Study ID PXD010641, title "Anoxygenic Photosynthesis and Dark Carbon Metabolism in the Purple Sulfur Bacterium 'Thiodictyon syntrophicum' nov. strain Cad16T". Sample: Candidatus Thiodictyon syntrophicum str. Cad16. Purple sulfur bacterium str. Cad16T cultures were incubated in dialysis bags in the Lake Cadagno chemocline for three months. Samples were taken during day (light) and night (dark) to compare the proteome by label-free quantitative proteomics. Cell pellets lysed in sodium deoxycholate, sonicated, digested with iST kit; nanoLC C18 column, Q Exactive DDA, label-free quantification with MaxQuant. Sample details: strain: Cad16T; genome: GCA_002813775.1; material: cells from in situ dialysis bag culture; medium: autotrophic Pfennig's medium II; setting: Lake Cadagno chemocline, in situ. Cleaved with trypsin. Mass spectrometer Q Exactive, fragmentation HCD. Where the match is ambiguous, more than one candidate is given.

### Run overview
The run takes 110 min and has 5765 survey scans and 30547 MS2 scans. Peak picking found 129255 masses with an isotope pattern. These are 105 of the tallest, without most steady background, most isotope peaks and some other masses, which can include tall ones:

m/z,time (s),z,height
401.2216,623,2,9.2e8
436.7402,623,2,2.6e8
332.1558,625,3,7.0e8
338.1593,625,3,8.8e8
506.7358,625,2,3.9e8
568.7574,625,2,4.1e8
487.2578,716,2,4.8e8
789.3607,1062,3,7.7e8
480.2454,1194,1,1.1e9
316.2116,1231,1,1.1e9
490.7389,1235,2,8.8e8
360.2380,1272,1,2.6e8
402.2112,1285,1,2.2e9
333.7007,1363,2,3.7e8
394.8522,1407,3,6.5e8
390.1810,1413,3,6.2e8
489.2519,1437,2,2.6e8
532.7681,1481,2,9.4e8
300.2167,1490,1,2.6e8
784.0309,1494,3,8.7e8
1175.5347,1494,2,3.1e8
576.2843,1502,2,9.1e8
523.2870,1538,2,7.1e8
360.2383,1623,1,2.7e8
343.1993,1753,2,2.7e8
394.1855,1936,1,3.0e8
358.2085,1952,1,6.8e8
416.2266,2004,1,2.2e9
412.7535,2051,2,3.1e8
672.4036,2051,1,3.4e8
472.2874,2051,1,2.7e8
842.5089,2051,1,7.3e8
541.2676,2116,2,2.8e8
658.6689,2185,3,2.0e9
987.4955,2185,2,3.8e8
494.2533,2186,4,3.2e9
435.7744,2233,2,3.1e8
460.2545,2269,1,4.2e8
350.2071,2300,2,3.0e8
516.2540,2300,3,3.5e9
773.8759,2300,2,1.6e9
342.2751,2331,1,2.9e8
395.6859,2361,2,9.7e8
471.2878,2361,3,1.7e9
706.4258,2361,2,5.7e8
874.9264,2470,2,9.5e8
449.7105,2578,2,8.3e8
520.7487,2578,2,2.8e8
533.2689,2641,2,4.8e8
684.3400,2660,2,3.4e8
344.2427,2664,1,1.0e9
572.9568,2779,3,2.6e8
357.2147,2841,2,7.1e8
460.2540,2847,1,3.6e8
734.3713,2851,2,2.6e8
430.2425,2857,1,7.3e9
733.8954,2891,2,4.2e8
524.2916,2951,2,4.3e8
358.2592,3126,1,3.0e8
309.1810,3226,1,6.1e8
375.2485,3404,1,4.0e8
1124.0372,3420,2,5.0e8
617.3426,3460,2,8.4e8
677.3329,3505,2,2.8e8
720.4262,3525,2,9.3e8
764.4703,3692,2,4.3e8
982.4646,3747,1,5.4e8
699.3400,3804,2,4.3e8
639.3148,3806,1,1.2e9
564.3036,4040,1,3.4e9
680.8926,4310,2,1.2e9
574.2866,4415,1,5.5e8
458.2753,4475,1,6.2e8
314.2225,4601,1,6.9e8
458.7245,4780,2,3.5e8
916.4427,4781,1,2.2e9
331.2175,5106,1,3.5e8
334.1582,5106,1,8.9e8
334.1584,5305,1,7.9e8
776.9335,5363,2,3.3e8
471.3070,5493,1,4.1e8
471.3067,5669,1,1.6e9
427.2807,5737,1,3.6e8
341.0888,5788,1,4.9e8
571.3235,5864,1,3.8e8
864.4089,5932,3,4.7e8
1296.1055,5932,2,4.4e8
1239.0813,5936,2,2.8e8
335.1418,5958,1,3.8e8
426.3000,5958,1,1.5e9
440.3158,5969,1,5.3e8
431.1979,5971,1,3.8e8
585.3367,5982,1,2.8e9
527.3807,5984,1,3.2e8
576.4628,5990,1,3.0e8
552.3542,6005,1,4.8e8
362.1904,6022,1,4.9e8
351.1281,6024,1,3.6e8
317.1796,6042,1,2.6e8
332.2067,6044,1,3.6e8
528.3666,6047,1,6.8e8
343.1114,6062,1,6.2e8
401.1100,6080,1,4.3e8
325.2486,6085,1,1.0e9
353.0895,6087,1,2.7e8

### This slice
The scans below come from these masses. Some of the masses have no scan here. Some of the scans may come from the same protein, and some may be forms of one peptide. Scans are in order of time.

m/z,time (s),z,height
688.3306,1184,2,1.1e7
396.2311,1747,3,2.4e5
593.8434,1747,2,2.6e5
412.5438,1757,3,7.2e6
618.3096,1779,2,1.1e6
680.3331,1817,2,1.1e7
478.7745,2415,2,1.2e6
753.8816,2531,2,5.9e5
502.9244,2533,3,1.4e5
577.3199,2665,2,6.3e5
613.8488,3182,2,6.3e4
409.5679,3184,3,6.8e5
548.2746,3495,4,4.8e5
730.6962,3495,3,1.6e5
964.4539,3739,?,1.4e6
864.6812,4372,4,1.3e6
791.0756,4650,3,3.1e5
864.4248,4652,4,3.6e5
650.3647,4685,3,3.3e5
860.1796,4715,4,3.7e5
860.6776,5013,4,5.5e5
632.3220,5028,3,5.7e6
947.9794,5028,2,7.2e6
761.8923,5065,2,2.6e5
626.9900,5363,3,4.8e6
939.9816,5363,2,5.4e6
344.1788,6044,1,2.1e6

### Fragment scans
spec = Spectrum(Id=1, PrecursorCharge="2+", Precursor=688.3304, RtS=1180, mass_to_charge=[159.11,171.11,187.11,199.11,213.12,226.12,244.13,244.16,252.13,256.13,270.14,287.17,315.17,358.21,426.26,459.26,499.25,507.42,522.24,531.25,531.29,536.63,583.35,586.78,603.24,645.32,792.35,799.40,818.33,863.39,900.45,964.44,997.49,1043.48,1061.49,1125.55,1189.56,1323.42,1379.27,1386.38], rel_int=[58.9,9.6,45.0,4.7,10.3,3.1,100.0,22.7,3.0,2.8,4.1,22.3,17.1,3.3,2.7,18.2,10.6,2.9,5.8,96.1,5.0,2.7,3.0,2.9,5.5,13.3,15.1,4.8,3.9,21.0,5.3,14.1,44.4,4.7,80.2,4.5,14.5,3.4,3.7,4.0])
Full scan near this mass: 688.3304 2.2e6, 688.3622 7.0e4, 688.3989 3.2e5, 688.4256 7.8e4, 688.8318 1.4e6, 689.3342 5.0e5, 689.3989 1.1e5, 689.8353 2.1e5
Peptide: SVGAPTAM(+15.99)ADTNPK
Confidence: 99%
Alternatives: -
Source protein: Peptidyl-prolyl cis-trans isomerase (THSYN_07305, A0A2K8U5B8, Candidatus Thiodictyon)
Peak assignments:
m/z 244.13: b(3)
m/z 531.25: y(10)^2
m/z 1061.49: y(10)
m/z 159.11: a(2)
m/z 187.11: b(2)
m/z 997.49: y(10)-CH4SO
m/z 244.16: y(2)
m/z 287.17: a(4)
m/z 863.39: y(8)
m/z 459.26: y(4)
m/z 315.17: b(4)
m/z 792.35: y(7)
m/z 1189.56: y(12)
m/z 964.44: y(9)
m/z 645.32: y(6)
m/z 499.25: y(10)-CH4SO^2
m/z 171.11: int PT-CO
m/z 522.24: y(10)-H2O^2
m/z 603.24: int PTAM(+15.99)AD
m/z 799.40: y(8)-CH4SO
m/z 199.11: int PT
m/z 1043.48: y(10)-H2O
m/z 1125.55: y(12)-CH4SO
m/z 270.14: int APT
m/z 358.21: y(3)
m/z 226.12: b(3)-H2O
m/z 252.13: int APT-H2O

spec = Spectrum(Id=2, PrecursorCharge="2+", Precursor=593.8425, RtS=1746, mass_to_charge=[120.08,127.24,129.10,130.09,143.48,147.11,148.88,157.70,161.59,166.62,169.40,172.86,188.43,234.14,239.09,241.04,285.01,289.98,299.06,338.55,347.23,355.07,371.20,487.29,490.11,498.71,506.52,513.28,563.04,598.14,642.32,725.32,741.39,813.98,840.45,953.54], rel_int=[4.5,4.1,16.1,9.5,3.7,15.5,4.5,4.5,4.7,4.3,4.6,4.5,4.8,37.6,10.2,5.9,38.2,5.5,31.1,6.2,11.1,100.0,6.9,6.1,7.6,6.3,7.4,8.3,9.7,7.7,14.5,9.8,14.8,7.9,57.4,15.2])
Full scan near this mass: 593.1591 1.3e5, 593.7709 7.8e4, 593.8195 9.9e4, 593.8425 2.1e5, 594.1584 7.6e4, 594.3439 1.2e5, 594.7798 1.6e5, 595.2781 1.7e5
Peptide: RLGADEVVISK
Confidence: 99%
Alternatives: -
Source protein: Hydroxyacid dehydrogenase (THSYN_24220, A0A2K8UDT3, Candidatus Thiodictyon)
Peak assignments:
m/z 840.45: b(8)
m/z 234.14: y(2)
m/z 129.10: y(1)-H2O
m/z 147.11: y(1)
m/z 953.54: b(9)
m/z 741.39: b(7)
m/z 642.32: b(6)
m/z 347.23: y(3)
m/z 130.09: y(1)-NH3
m/z 513.28: b(5)
m/z 371.20: b(7)^2

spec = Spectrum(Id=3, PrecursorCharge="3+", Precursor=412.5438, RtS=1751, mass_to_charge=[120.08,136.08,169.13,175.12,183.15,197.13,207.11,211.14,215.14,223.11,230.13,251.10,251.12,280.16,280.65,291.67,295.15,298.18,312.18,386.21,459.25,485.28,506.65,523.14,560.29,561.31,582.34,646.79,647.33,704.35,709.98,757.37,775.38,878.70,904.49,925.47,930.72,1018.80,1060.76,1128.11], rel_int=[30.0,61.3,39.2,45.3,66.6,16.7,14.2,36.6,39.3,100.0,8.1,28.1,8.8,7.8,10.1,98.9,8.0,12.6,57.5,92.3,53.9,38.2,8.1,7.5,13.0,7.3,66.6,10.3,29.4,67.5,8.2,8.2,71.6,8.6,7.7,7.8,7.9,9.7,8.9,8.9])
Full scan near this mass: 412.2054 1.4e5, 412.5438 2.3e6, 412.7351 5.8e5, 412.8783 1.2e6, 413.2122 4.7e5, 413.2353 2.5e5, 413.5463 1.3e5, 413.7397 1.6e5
Peptide: PLSYAGSTFHR
Confidence: 99%
Alternatives: -
Source protein: Peptidyl-prolyl cis-trans isomerase (THSYN_07305, A0A2K8U5B8, Candidatus Thiodictyon)
Peak assignments:
m/z 223.11: int SY-CO
m/z 775.38: y(7)
m/z 704.35: y(6)
m/z 183.15: a(2)
m/z 136.08: Imm-Y
m/z 312.18: y(2)
m/z 459.25: y(3)
m/z 175.12: y(1)
m/z 211.14: b(2)
m/z 120.08: Imm-F
m/z 647.33: y(5)
m/z 251.10: int SY
m/z 560.29: y(4)
m/z 298.18: b(3)
m/z 280.65: y(4)^2
m/z 757.37: y(7)-H2O
m/z 230.13: y(3)^2
m/z 295.15: y(2)-NH3
m/z 280.16: b(3)-H2O

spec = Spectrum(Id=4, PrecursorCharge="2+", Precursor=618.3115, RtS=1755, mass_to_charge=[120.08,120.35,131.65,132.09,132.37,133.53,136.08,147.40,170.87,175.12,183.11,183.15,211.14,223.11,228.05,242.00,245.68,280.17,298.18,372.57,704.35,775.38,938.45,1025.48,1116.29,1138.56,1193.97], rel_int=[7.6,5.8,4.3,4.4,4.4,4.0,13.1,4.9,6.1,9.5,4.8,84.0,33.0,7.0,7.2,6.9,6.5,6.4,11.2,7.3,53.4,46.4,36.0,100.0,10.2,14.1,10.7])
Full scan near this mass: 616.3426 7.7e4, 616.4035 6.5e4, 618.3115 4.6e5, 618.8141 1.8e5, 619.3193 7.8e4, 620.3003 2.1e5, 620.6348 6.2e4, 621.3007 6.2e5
The same neutral mass as scan 3, at another charge and at about the same time. The peaks in common include that scan's b(2), b(3), y(1), y(6) and y(7).
Peptide: PLSYAGSTFHR
Confidence: 99%
Alternatives: -
Source protein: Peptidyl-prolyl cis-trans isomerase (THSYN_07305, A0A2K8U5B8, Candidatus Thiodictyon)
Peak assignments:
m/z 1025.48: y(9)
m/z 183.15: a(2)
m/z 704.35: y(6)
m/z 775.38: y(7)
m/z 938.45: y(8)
m/z 211.14: b(2)
m/z 1138.56: y(10)
m/z 136.08: Imm-Y
m/z 298.18: b(3)
m/z 175.12: y(1)
m/z 120.08: Imm-F
m/z 280.17: b(3)-H2O

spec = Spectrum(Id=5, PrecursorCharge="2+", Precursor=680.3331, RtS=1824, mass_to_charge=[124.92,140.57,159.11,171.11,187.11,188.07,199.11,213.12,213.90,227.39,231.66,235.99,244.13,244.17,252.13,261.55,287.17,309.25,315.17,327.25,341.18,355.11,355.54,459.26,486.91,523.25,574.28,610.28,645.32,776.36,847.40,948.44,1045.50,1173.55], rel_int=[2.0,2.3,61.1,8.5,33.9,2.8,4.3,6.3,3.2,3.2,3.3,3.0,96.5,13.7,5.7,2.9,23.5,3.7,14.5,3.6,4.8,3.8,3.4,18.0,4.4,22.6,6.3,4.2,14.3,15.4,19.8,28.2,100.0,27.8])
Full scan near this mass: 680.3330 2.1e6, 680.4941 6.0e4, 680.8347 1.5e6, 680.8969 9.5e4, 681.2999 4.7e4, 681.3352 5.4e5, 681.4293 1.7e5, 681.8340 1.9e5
Against scan 1, the neutral mass is about 15.99 Da lighter. Recurring here: that scan's b(2), b(3), b(4), y(2), y(4) and y(6). Moved by the same mass, divided by the ion's charge: scan 1's y(7) to 776.36, y(8) to 847.40, y(9) to 948.44, y(10) to 1045.50, y(10)^2 to 523.25.
Peptide: SVGAPTAMADTNPK
Confidence: 99%
Alternatives: -
Source protein: Peptidyl-prolyl cis-trans isomerase (THSYN_07305, A0A2K8U5B8, Candidatus Thiodictyon)
Peak assignments:
m/z 1045.50: y(10)
m/z 244.13: b(3)
m/z 159.11: a(2)
m/z 187.11: b(2)
m/z 948.44: y(9)
m/z 1173.55: y(12)
m/z 287.17: a(4)
m/z 523.25: y(10)^2
m/z 847.40: y(8)
m/z 459.26: y(4)
m/z 776.36: y(7)
m/z 315.17: b(4)
m/z 645.32: y(6)
m/z 244.17: y(2)
m/z 171.11: int PT-CO
m/z 574.28: y(5)
m/z 341.18: y(3)-NH3
m/z 199.11: int PT

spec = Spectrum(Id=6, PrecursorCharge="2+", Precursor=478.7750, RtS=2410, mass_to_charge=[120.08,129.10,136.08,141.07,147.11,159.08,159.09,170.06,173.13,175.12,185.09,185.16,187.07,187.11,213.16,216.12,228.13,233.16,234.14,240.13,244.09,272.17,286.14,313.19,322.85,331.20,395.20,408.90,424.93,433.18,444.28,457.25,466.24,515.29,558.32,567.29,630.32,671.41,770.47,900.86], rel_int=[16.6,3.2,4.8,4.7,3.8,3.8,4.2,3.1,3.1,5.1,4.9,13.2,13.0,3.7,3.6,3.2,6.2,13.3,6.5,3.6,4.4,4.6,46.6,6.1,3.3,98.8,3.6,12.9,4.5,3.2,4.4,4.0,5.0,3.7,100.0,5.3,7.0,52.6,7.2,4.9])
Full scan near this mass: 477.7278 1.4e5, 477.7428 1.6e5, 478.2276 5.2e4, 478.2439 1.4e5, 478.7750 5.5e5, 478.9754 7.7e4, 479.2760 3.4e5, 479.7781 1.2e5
Peptide: ADVIGGLPSK
Confidence: 99%
Alternatives: -
Source protein: Hydrolase (THSYN_22760, A0A2K8UEH6, Candidatus Thiodictyon)
Peak assignments:
m/z 558.32: y(6)
m/z 331.20: y(3)
m/z 671.41: y(7)
m/z 286.14: b(3)
m/z 185.16: int VI-CO
m/z 187.07: b(2)
m/z 770.47: y(8)
m/z 234.14: y(2)
m/z 228.13: int IGG
m/z 313.19: y(3)-H2O
m/z 185.09: int PS
m/z 444.28: y(4)
m/z 147.11: y(1)
m/z 159.08: a(2)
m/z 213.16: int VI
m/z 129.10: y(1)-H2O

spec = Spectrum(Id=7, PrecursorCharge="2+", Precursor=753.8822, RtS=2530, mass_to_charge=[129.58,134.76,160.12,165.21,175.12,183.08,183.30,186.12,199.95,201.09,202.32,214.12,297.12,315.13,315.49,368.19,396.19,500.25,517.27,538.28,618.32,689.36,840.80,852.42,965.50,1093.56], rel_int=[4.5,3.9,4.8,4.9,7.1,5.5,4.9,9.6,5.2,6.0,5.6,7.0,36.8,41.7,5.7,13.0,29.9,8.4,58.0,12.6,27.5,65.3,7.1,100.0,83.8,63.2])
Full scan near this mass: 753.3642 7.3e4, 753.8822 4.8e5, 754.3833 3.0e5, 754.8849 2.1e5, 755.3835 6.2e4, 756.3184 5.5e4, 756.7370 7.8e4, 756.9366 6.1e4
Peptide: EANVQLYATPGTSR
Confidence: 99%
Alternatives: -
Source protein: Hydrolase (THSYN_22760, A0A2K8UEH6, Candidatus Thiodictyon)
Peak assignments:
m/z 852.42: y(8)
m/z 965.50: y(9)
m/z 689.36: y(7)
m/z 1093.56: y(10)
m/z 517.27: y(5)
m/z 315.13: b(3)
m/z 297.12: b(3)-H2O
m/z 396.19: b(4)-H2O
m/z 618.32: y(6)
m/z 538.28: y(10)-H2O^2
m/z 186.12: int NV-CO
m/z 500.25: y(5)-NH3
m/z 175.12: y(1)
m/z 214.12: int NV
m/z 201.09: b(2)
m/z 183.08: b(2)-H2O

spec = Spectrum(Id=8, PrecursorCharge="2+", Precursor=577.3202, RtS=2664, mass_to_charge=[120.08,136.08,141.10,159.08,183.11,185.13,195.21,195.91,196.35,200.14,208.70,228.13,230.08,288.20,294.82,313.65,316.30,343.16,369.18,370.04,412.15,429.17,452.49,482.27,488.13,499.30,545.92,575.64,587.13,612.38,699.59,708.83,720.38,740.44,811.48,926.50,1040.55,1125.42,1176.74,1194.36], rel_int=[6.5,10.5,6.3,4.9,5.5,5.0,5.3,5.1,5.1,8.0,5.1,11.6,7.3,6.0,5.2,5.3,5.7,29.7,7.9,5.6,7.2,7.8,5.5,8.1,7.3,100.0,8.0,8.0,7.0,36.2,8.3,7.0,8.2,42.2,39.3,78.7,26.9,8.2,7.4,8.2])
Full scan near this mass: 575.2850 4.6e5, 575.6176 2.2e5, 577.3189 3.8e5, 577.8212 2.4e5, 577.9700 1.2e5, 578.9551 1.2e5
Peptide: INDAQLPNIR
Confidence: 99%
Alternatives: -
Source protein: Hydrolase (THSYN_22760, A0A2K8UEH6, Candidatus Thiodictyon)
Peak assignments:
m/z 499.30: y(4)
m/z 926.50: y(8)
m/z 740.44: y(6)
m/z 811.48: y(7)
m/z 612.38: y(5)
m/z 343.16: b(3)
m/z 1040.55: y(9)
m/z 228.13: b(2)
m/z 482.27: y(4)-NH3
m/z 200.14: a(2)
m/z 429.17: int NDAQ
m/z 230.08: int ND
m/z 288.20: y(2)

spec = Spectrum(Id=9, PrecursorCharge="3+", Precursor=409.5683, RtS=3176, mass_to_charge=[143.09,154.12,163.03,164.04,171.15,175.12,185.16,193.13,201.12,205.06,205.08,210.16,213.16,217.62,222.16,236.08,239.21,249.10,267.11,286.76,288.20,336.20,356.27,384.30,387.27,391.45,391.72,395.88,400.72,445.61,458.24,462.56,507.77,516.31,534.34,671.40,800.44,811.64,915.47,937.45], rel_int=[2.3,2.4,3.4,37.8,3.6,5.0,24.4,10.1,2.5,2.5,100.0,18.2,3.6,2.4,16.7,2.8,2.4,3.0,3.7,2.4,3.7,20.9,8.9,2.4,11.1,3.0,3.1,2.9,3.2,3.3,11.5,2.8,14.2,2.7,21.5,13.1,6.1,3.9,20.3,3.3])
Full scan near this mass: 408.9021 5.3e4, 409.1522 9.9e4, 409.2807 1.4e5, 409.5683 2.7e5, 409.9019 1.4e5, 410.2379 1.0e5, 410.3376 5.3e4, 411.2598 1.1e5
Peptide: IVVDEHFVLR
Confidence: 99%
Alternatives: -
Source protein: Hydroxyacid dehydrogenase (THSYN_24220, A0A2K8UDT3, Candidatus Thiodictyon)
Peak assignments:
m/z 185.16: a(2)
m/z 534.34: y(4)
m/z 336.20: y(5)^2
m/z 915.47: y(7)
m/z 507.77: y(8)^2
m/z 671.40: y(5)
m/z 458.24: y(7)^2
m/z 387.27: y(3)
m/z 800.44: y(6)
m/z 175.12: y(1)
m/z 288.20: y(2)
m/z 213.16: b(2)
m/z 400.72: y(6)^2
m/z 391.72: y(6)-H2O^2

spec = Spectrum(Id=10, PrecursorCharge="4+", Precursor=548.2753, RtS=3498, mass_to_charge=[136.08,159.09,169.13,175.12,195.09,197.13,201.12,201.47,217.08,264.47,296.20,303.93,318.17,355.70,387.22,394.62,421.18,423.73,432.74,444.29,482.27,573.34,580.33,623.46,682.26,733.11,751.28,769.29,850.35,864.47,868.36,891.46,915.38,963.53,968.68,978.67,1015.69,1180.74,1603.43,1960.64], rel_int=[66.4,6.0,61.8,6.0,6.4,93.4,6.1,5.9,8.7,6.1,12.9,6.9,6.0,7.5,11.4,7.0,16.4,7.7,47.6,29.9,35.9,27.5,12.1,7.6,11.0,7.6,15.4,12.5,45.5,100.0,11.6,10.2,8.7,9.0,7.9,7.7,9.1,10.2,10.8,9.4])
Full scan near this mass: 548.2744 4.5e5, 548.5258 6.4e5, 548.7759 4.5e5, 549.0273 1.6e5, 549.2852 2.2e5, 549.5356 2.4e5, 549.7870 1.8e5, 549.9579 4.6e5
Peptide: DEWHNSVYPVVPGHEIVGR
Confidence: 99%
Alternatives: -
Source protein: Hydroxyacid dehydrogenase (THSYN_24220, A0A2K8UDT3, Candidatus Thiodictyon)
Peak assignments:
m/z 864.47: y(8)
m/z 197.13: int PV
m/z 136.08: Imm-Y
m/z 169.13: int PV-CO
m/z 432.74: y(8)^2
m/z 850.35: b(7)-H2O
m/z 482.27: y(9)^2
m/z 444.29: y(4)
m/z 573.34: y(5)
m/z 421.18: int PGHE
m/z 751.28: b(6)-H2O
m/z 296.20: int PVV
m/z 769.29: b(6)
m/z 580.33: y(11)^2
m/z 868.36: b(7)
m/z 387.22: y(11)^3
m/z 682.26: b(5)
m/z 963.53: y(9)
m/z 217.08: a(2)
m/z 423.73: y(8)-H2O^2
m/z 355.70: y(6)^2
m/z 195.09: int GH
m/z 175.12: y(1)
m/z 159.09: Imm-W

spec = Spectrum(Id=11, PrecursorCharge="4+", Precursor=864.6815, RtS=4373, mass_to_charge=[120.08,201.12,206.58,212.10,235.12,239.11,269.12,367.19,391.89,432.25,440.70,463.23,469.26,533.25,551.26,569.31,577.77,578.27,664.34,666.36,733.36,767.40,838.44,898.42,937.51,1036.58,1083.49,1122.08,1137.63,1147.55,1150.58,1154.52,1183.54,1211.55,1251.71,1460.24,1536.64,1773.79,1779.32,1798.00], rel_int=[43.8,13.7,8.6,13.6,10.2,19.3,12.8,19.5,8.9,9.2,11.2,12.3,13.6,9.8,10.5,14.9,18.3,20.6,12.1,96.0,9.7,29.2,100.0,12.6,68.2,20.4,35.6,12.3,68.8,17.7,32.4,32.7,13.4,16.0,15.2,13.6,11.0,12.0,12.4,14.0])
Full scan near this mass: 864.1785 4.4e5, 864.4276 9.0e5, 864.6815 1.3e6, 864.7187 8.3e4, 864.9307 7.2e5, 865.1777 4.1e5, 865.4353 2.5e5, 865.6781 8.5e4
Peptide: HTGPGTLSM(+15.99)ANAGPNTNGSQFFITVVATPHLDGK picked at isotope +2
Confidence: 90%
Alternatives: -
Source protein: Peptidyl-prolyl cis-trans isomerase (THSYN_07305, A0A2K8U5B8, Candidatus Thiodictyon)
Peak assignments:
m/z 838.44: y(8)
m/z 666.36: y(6)
m/z 1137.63: y(11)
m/z 937.51: y(9)
m/z 120.08: Imm-F
m/z 1083.49: b(11)
m/z 1154.52: b(12)
m/z 1150.58: y(22)^2
m/z 767.40: y(7)
m/z 578.27: b(12)^2 isotope
m/z 1036.58: y(10)
m/z 367.19: b(8)-H2O^2
m/z 239.11: b(2)
m/z 577.77: b(12)^2
m/z 1147.55: b(13)-CH4SO
m/z 1211.55: b(13)
m/z 569.31: y(5)
m/z 201.12: int LS
m/z 212.10: int PN
m/z 469.26: y(9)^2
m/z 269.12: int GPN
m/z 898.42: b(9)
m/z 463.23: int PHLD
m/z 1122.08: y(21)^2
m/z 664.34: b(7)
m/z 440.70: b(9)-H2O^2
m/z 551.26: b(6)
m/z 235.12: int PH
m/z 533.25: b(6)-H2O
m/z 733.36: b(8)-H2O
m/z 432.25: y(4)

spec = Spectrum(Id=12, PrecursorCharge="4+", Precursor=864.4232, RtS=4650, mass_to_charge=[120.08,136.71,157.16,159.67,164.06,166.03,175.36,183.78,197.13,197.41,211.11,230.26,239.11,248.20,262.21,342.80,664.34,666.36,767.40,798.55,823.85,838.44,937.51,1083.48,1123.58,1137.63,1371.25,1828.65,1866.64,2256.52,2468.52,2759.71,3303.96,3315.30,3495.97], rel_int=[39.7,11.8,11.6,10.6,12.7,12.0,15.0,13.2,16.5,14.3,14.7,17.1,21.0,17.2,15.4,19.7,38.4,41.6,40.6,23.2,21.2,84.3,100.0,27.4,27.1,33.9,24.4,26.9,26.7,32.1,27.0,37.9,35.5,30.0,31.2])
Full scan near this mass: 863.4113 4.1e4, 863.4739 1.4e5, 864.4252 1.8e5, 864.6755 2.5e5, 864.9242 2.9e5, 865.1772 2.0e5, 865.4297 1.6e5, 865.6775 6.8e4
Peptide: HTGPGTLSM(+15.99)ANAGPNTN(+0.98)GSQFFITVVATPHLDGK
Confidence: 45%
Alternatives: HTGPGTLSM(+15.99)ANAGPN(+0.98)TNGSQFFITVVATPHLDGK - 10%
Source protein: Peptidyl-prolyl cis-trans isomerase (THSYN_07305, A0A2K8U5B8, Candidatus Thiodictyon), if the peptide is right
Peak assignments for the first candidate:
m/z 937.51: y(9)
m/z 838.44: y(8)
m/z 666.36: y(6)
m/z 767.40: y(7)
m/z 120.08: Imm-F
m/z 664.34: b(7)
m/z 1137.63: y(11)
m/z 1083.48: b(11)
m/z 239.11: b(2)

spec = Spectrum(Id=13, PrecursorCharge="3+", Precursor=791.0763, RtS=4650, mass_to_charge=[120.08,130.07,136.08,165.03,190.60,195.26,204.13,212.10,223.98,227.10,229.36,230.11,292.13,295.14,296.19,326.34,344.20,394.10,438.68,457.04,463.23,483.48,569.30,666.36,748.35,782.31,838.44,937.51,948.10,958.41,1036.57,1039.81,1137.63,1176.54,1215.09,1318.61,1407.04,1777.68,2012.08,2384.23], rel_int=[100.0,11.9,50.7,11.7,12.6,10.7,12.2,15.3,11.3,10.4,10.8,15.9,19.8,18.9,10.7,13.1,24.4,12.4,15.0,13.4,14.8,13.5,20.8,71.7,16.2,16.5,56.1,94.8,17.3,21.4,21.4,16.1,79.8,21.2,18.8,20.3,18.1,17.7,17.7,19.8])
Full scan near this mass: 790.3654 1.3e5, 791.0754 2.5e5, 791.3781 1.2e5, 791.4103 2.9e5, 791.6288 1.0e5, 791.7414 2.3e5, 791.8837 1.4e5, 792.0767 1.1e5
Peptide: AGPNTNGSQFFITVVATPHLDGK
Confidence: 90%
Alternatives: -
Source protein: Peptidyl-prolyl cis-trans isomerase (THSYN_07305, A0A2K8U5B8, Candidatus Thiodictyon)
Peak assignments:
m/z 120.08: Imm-F
m/z 937.51: y(9)
m/z 1137.63: y(11)
m/z 666.36: y(6)
m/z 838.44: y(8)
m/z 1036.57: y(10)
m/z 569.30: y(5)
m/z 1318.61: b(13)-NH3
m/z 295.14: int FF
m/z 212.10: int PN
m/z 463.23: int PHLD
m/z 204.13: y(2)

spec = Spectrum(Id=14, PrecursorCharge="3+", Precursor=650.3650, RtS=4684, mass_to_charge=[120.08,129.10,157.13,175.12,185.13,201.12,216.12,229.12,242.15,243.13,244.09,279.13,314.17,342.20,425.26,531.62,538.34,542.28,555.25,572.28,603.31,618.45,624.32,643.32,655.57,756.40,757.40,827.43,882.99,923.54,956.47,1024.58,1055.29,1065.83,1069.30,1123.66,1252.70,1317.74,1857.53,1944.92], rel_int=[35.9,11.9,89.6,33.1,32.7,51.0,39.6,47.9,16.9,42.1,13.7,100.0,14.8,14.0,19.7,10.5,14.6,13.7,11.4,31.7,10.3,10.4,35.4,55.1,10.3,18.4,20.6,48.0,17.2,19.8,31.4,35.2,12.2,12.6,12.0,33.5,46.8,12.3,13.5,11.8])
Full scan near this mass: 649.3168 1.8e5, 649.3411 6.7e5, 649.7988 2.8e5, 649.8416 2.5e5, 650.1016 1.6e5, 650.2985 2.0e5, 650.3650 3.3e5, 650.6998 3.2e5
Peptide: AIGVDQIEVTTNGLLLHR
Confidence: 99%
Alternatives: -
Source protein: Radical SAM core domain-containing protein (THSYN_24920, A0A2K8UE62, Candidatus Thiodictyon)
Peak assignments:
m/z 157.13: a(2)
m/z 1252.70: y(11)
m/z 1024.58: y(9)
m/z 1123.66: y(10)
m/z 175.12: y(1)
m/z 185.13: b(2)
m/z 923.54: y(8)
m/z 425.26: y(3)
m/z 882.99: y(16)^2
m/z 242.15: b(3)
m/z 538.34: y(4)
m/z 342.20: int IEV

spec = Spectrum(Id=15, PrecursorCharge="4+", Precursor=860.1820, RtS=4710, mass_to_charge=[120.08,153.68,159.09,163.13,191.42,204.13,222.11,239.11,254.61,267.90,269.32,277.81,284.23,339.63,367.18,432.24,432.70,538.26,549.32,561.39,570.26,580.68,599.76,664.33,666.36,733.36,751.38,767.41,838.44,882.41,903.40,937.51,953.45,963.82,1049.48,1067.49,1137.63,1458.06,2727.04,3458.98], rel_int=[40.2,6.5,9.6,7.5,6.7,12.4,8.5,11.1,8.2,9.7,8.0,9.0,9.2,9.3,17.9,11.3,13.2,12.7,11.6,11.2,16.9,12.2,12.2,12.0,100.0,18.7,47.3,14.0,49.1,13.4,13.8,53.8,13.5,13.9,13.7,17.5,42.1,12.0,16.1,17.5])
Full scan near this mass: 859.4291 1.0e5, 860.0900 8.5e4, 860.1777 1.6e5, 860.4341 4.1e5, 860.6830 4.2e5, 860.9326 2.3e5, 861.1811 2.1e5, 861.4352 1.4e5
Relative to scan 13, the neutral mass is about 1066.49 Da heavier. The peaks in common include scan 13's y(2), y(6), y(8), y(9) and y(11).
Peptide: HTGPGTLSMANAGPNTNGSQFFITVVATPHLDGK
Confidence: 90%
Alternatives: -
Source protein: Peptidyl-prolyl cis-trans isomerase (THSYN_07305, A0A2K8U5B8, Candidatus Thiodictyon)
Peak assignments:
m/z 666.36: y(6)
m/z 937.51: y(9)
m/z 838.44: y(8)
m/z 751.38: b(8)
m/z 1137.63: y(11)
m/z 120.08: Imm-F
m/z 733.36: b(8)-H2O
m/z 367.18: b(8)-H2O^2
m/z 1067.49: b(11)
m/z 767.41: y(7)
m/z 1049.48: b(11)-H2O
m/z 953.45: b(10)
m/z 882.41: b(9)
m/z 432.70: b(9)-H2O^2
m/z 204.13: y(2)
m/z 664.33: b(7)
m/z 432.24: y(4)
m/z 239.11: b(2)

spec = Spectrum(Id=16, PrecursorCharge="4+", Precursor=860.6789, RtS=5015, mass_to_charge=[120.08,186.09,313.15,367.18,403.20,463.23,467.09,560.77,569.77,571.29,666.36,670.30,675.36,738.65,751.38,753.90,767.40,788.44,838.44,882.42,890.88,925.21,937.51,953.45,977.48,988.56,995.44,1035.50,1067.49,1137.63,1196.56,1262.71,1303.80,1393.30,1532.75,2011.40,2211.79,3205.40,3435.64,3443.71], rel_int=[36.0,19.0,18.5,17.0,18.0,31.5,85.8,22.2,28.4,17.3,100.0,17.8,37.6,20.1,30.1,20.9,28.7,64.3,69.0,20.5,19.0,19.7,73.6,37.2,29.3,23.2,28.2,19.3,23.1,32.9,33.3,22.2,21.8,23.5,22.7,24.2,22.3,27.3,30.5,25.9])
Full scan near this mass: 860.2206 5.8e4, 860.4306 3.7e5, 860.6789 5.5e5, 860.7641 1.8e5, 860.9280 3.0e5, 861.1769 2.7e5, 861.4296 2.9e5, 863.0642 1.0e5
Peptide: HTGPGTLSMANAGPNTNGSQFFITVVATPHLDGK picked at isotope +2
Confidence: 50%
Alternatives: HTGPGTLSMANAGPNTN(+0.98)GSQFFITVVATPHLDGK picked at isotope +1 - 30%; HTGPGTLSMANAGPN(+0.98)TNGSQFFITVVATPHLDGK picked at isotope +1 - 5%
Deamidation and a 13C precursor both add about 1 Da.
Source protein: Peptidyl-prolyl cis-trans isomerase (THSYN_07305, A0A2K8U5B8, Candidatus Thiodictyon)
Peak assignments for the first candidate:
m/z 666.36: y(6)
m/z 937.51: y(9)
m/z 838.44: y(8)
m/z 953.45: b(10)
m/z 120.08: Imm-F
m/z 1137.63: y(11)
m/z 463.23: int PHLD
m/z 751.38: b(8)
m/z 767.40: y(7)
m/z 569.77: b(12)^2
m/z 1067.49: b(11)
m/z 560.77: b(12)-H2O^2
m/z 882.42: b(9)
m/z 186.09: int AN
m/z 313.15: int PNT
m/z 403.20: int LSMA
m/z 367.18: b(8)-H2O^2

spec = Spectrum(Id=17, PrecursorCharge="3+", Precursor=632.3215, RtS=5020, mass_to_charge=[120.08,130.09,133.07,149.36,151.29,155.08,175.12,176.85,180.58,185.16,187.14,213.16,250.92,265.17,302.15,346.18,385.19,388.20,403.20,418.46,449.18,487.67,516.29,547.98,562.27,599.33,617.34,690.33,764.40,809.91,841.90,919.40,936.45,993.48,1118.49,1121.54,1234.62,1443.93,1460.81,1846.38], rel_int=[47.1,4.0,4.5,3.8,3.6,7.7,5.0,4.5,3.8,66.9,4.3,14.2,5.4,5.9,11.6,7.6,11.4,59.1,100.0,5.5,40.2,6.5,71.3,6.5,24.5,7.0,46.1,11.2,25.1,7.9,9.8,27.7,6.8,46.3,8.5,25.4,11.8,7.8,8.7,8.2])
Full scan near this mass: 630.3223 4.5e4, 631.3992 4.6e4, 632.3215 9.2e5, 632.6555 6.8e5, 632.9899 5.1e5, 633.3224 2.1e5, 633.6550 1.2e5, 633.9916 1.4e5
Peptide: VIPGFM(+15.99)IQGGDFTLGNGR
Confidence: 98%
Alternatives: -
Source protein: Peptidyl-prolyl cis-trans isomerase (THSYN_07305, A0A2K8U5B8, Candidatus Thiodictyon)
Peak assignments:
m/z 403.20: y(4)
m/z 516.29: y(5)
m/z 185.16: a(2)
m/z 120.08: Imm-F
m/z 993.48: y(10)
m/z 617.34: y(6)
m/z 449.18: int PGFM(+15.99)
m/z 1121.54: y(11)
m/z 764.40: y(7)
m/z 562.27: int PGFM(+15.99)I
m/z 213.16: b(2)
m/z 1234.62: y(12)
m/z 302.15: int PGF
m/z 690.33: int PGFM(+15.99)IQ
m/z 841.90: y(16)^2
m/z 809.91: y(16)-CH4SO^2
m/z 155.08: int PG
m/z 346.18: y(3)
m/z 936.45: y(9)
m/z 175.12: y(1)

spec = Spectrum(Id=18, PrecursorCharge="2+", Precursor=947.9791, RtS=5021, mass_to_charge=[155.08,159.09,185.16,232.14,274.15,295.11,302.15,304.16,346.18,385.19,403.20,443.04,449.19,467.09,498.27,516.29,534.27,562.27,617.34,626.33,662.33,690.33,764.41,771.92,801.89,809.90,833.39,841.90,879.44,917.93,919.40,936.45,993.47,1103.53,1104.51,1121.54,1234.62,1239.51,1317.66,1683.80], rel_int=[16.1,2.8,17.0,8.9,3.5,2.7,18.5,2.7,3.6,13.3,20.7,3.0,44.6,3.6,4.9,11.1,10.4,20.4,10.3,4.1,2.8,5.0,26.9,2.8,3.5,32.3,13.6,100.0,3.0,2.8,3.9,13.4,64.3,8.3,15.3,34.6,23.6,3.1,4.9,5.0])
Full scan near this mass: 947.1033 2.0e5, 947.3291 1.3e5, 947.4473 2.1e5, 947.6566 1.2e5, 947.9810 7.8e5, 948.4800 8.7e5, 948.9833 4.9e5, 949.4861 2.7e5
Same neutral mass as scan 17, at another charge and at about the same time. Recurring here: scan 17's y(5), y(6), y(7), y(9), y(10), y(11), y(12) and y(16)^2.
Peptide: VIPGFM(+15.99)IQGGDFTLGNGR
Confidence: 99%
Alternatives: -
Source protein: Peptidyl-prolyl cis-trans isomerase (THSYN_07305, A0A2K8U5B8, Candidatus Thiodictyon)
Peak assignments:
m/z 841.90: y(16)^2
m/z 993.47: y(10)
m/z 449.19: int PGFM(+15.99)
m/z 1121.54: y(11)
m/z 809.90: y(16)-CH4SO^2
m/z 764.41: y(7)
m/z 1234.62: y(12)
m/z 403.20: y(4)
m/z 562.27: int PGFM(+15.99)I
m/z 302.15: int PGF
m/z 185.16: a(2)
m/z 155.08: int PG
m/z 1104.51: y(11)-NH3
m/z 833.39: y(16)-NH3^2
m/z 936.45: y(9)
m/z 516.29: y(5)
m/z 617.34: y(6)
m/z 232.14: y(2)
m/z 1103.53: y(11)-H2O
m/z 690.33: int PGFM(+15.99)IQ
m/z 1317.66: y(13)-CH4SO
m/z 346.18: y(3)
m/z 879.44: y(8)
m/z 295.11: int FM(+15.99)

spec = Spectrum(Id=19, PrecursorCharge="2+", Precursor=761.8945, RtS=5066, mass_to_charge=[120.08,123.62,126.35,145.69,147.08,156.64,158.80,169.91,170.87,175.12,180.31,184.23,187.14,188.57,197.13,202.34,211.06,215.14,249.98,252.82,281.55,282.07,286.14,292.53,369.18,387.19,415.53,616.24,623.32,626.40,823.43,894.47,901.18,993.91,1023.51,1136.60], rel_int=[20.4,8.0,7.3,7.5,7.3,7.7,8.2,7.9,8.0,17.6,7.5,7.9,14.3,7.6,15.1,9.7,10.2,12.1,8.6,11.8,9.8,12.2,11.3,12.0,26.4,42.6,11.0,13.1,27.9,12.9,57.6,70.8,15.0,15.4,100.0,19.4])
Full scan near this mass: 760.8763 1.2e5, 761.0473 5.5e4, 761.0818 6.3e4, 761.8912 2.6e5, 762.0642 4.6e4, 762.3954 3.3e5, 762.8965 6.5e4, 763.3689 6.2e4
Peptide: GDLTLEASLTAFER
Confidence: 99%
Alternatives: -
Source protein: Exodeoxyribonuclease 7 small subunit (xseB, A0A2K8UDC7, Candidatus Thiodictyon)
Peak assignments:
m/z 1023.51: y(9)
m/z 894.47: y(8)
m/z 823.43: y(7)
m/z 387.19: b(4)
m/z 623.32: y(5)
m/z 369.18: b(4)-H2O
m/z 120.08: Imm-F
m/z 1136.60: y(10)
m/z 175.12: y(1)
m/z 197.13: int LT-H2O
m/z 187.14: int LT-CO
m/z 215.14: int LT
m/z 286.14: b(3)

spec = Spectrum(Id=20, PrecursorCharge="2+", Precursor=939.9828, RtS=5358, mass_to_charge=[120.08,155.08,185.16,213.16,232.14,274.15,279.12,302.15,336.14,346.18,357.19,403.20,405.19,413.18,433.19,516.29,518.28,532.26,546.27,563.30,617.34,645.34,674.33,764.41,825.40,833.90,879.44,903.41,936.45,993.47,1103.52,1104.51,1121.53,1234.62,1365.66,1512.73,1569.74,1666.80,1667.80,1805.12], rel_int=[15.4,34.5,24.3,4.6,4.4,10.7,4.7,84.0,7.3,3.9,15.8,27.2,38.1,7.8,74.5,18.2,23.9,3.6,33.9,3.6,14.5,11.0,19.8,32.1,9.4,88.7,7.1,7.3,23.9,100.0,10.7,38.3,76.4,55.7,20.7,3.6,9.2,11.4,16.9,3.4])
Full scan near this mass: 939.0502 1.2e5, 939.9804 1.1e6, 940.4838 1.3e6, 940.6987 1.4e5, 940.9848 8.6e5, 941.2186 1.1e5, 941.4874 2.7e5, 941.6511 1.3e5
Compared with scan 17, the neutral mass is about 15.99 Da lighter. Shared peaks include that scan's y(4), y(5), y(6), y(7), y(9), y(10), y(11) and y(12). Shifted by that mass, divided by the ion's charge: that scan's y(16)^2 to 833.90.
Peptide: VIPGFMIQGGDFTLGNGR
Confidence: 99%
Alternatives: -
Source protein: Peptidyl-prolyl cis-trans isomerase (THSYN_07305, A0A2K8U5B8, Candidatus Thiodictyon)
Peak assignments:
m/z 993.47: y(10)
m/z 833.90: y(16)^2
m/z 302.15: int PGF
m/z 1121.53: y(11)
m/z 433.19: int PGFM
m/z 1234.62: y(12)
m/z 1104.51: y(11)-NH3
m/z 155.08: int PG
m/z 546.27: int PGFMI
m/z 764.41: y(7)
m/z 403.20: y(4)
m/z 185.16: a(2)
m/z 936.45: y(9)
m/z 1365.66: y(13)
m/z 674.33: y(13)-H2O^2
m/z 516.29: y(5)
m/z 1667.80: y(16) isotope
m/z 120.08: Imm-F
m/z 617.34: y(6)
m/z 1666.80: y(16)
m/z 645.34: b(6)
m/z 1103.52: y(11)-H2O
m/z 825.40: y(16)-NH3^2
m/z 1569.74: y(15)
m/z 336.14: int GFM
m/z 879.44: y(8)
m/z 279.12: int FM
m/z 213.16: b(2)
m/z 232.14: y(2)
m/z 346.18: y(3)
m/z 1512.73: y(14)

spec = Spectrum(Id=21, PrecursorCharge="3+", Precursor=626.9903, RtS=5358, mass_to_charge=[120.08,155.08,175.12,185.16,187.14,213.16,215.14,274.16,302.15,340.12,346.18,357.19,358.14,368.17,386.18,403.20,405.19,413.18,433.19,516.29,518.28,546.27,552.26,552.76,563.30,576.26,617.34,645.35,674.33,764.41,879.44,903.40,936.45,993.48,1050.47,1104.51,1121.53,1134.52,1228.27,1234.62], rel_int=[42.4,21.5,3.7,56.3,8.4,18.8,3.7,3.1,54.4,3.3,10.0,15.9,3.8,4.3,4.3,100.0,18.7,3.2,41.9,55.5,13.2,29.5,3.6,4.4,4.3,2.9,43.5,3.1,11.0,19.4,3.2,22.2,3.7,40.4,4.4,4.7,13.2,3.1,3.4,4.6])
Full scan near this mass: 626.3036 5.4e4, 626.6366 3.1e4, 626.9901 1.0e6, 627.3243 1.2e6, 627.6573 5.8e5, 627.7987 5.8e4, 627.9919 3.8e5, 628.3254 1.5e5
The same neutral mass as scan 20, in a different charge state and at about the same time. Recurring here: scan 20's y(5), y(6), y(7), y(8), y(9), y(10), y(11) and y(12).
Peptide: VIPGFMIQGGDFTLGNGR
Confidence: 99%
Alternatives: -
Source protein: Peptidyl-prolyl cis-trans isomerase (THSYN_07305, A0A2K8U5B8, Candidatus Thiodictyon)
Peak assignments:
m/z 403.20: y(4)
m/z 185.16: a(2)
m/z 516.29: y(5)
m/z 302.15: int PGF
m/z 617.34: y(6)
m/z 120.08: Imm-F
m/z 433.19: int PGFM
m/z 993.48: y(10)
m/z 546.27: int PGFMI
m/z 155.08: int PG
m/z 764.41: y(7)
m/z 213.16: b(2)
m/z 1121.53: y(11)
m/z 674.33: y(13)-H2O^2
m/z 346.18: y(3)
m/z 187.14: int TL-CO
m/z 1104.51: y(11)-NH3
m/z 1234.62: y(12)
m/z 552.76: y(11)-H2O^2 isotope
m/z 386.18: y(4)-NH3
m/z 358.14: int QGGD
m/z 936.45: y(9)
m/z 175.12: y(1)
m/z 215.14: int TL
m/z 552.26: y(11)-H2O^2
m/z 879.44: y(8)
m/z 645.35: b(6)

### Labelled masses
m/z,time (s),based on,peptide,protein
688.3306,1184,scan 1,SVGAPTAM(+15.99)ADTNPK,Peptidyl-prolyl cis-trans isomerase (A0A2K8U5B8)
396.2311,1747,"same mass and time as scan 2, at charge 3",RLGADEVVISK,Hydroxyacid dehydrogenase (A0A2K8UDT3)
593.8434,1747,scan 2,RLGADEVVISK,Hydroxyacid dehydrogenase (A0A2K8UDT3)
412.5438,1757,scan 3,PLSYAGSTFHR,Peptidyl-prolyl cis-trans isomerase (A0A2K8U5B8)
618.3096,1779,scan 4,PLSYAGSTFHR,Peptidyl-prolyl cis-trans isomerase (A0A2K8U5B8)
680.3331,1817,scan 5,SVGAPTAMADTNPK,Peptidyl-prolyl cis-trans isomerase (A0A2K8U5B8)
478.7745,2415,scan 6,ADVIGGLPSK,Hydrolase (A0A2K8UEH6)
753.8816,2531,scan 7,EANVQLYATPGTSR,Hydrolase (A0A2K8UEH6)
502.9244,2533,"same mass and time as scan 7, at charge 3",EANVQLYATPGTSR,Hydrolase (A0A2K8UEH6)
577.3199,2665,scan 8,INDAQLPNIR,Hydrolase (A0A2K8UEH6)
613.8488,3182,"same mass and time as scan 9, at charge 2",IVVDEHFVLR,Hydroxyacid dehydrogenase (A0A2K8UDT3)
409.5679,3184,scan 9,IVVDEHFVLR,Hydroxyacid dehydrogenase (A0A2K8UDT3)
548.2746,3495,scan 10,DEWHNSVYPVVPGHEIVGR,Hydroxyacid dehydrogenase (A0A2K8UDT3)
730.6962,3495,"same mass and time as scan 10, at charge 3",DEWHNSVYPVVPGHEIVGR,Hydroxyacid dehydrogenase (A0A2K8UDT3)
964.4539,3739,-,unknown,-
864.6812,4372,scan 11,HTGPGTLSM(+15.99)ANAGPNTNGSQFFITVVATPHLDGK picked at isotope +2,Peptidyl-prolyl cis-trans isomerase (A0A2K8U5B8)
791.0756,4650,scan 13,AGPNTNGSQFFITVVATPHLDGK,Peptidyl-prolyl cis-trans isomerase (A0A2K8U5B8)
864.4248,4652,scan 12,HTGPGTLSM(+15.99)ANAGPNTN(+0.98)GSQFFITVVATPHLDGK (only a guess),"Peptidyl-prolyl cis-trans isomerase (A0A2K8U5B8), if the peptide is right"
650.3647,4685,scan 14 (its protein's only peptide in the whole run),AIGVDQIEVTTNGLLLHR,Radical SAM core domain-containing protein (A0A2K8UE62) (rests on one peptide)
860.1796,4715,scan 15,HTGPGTLSMANAGPNTNGSQFFITVVATPHLDGK,Peptidyl-prolyl cis-trans isomerase (A0A2K8U5B8)
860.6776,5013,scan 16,HTGPGTLSMANAGPNTNGSQFFITVVATPHLDGK picked at isotope +2 (uncertain),Peptidyl-prolyl cis-trans isomerase (A0A2K8U5B8)
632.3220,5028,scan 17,VIPGFM(+15.99)IQGGDFTLGNGR,Peptidyl-prolyl cis-trans isomerase (A0A2K8U5B8)
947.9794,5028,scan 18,VIPGFM(+15.99)IQGGDFTLGNGR,Peptidyl-prolyl cis-trans isomerase (A0A2K8U5B8)
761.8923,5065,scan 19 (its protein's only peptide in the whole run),GDLTLEASLTAFER,xseB (rests on one peptide)
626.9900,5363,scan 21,VIPGFMIQGGDFTLGNGR,Peptidyl-prolyl cis-trans isomerase (A0A2K8U5B8)
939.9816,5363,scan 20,VIPGFMIQGGDFTLGNGR,Peptidyl-prolyl cis-trans isomerase (A0A2K8U5B8)
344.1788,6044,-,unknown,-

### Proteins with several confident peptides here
- Scans 1, 3, 4, 5, 11, 13, 15, 16, 17, 18, 20 and 21: 5 peptides of Peptidyl-prolyl cis-trans isomerase (THSYN_07305, A0A2K8U5B8, Candidatus Thiodictyon). These scans cover residues 14-27, 74-102 and 121-154 of its 193 residues. Scan 12 may belong here too.
- Scans 2, 9 and 10: 3 peptides of Hydroxyacid dehydrogenase (THSYN_24220, A0A2K8UDT3, Candidatus Thiodictyon). These scans cover residues 50-68, 134-143 and 216-226 of its 354 residues.
- Scans 6, 7 and 8: 3 peptides of Hydrolase (THSYN_22760, A0A2K8UEH6, Candidatus Thiodictyon). These scans cover residues 46-59, 74-83 and 294-303 of its 481 residues.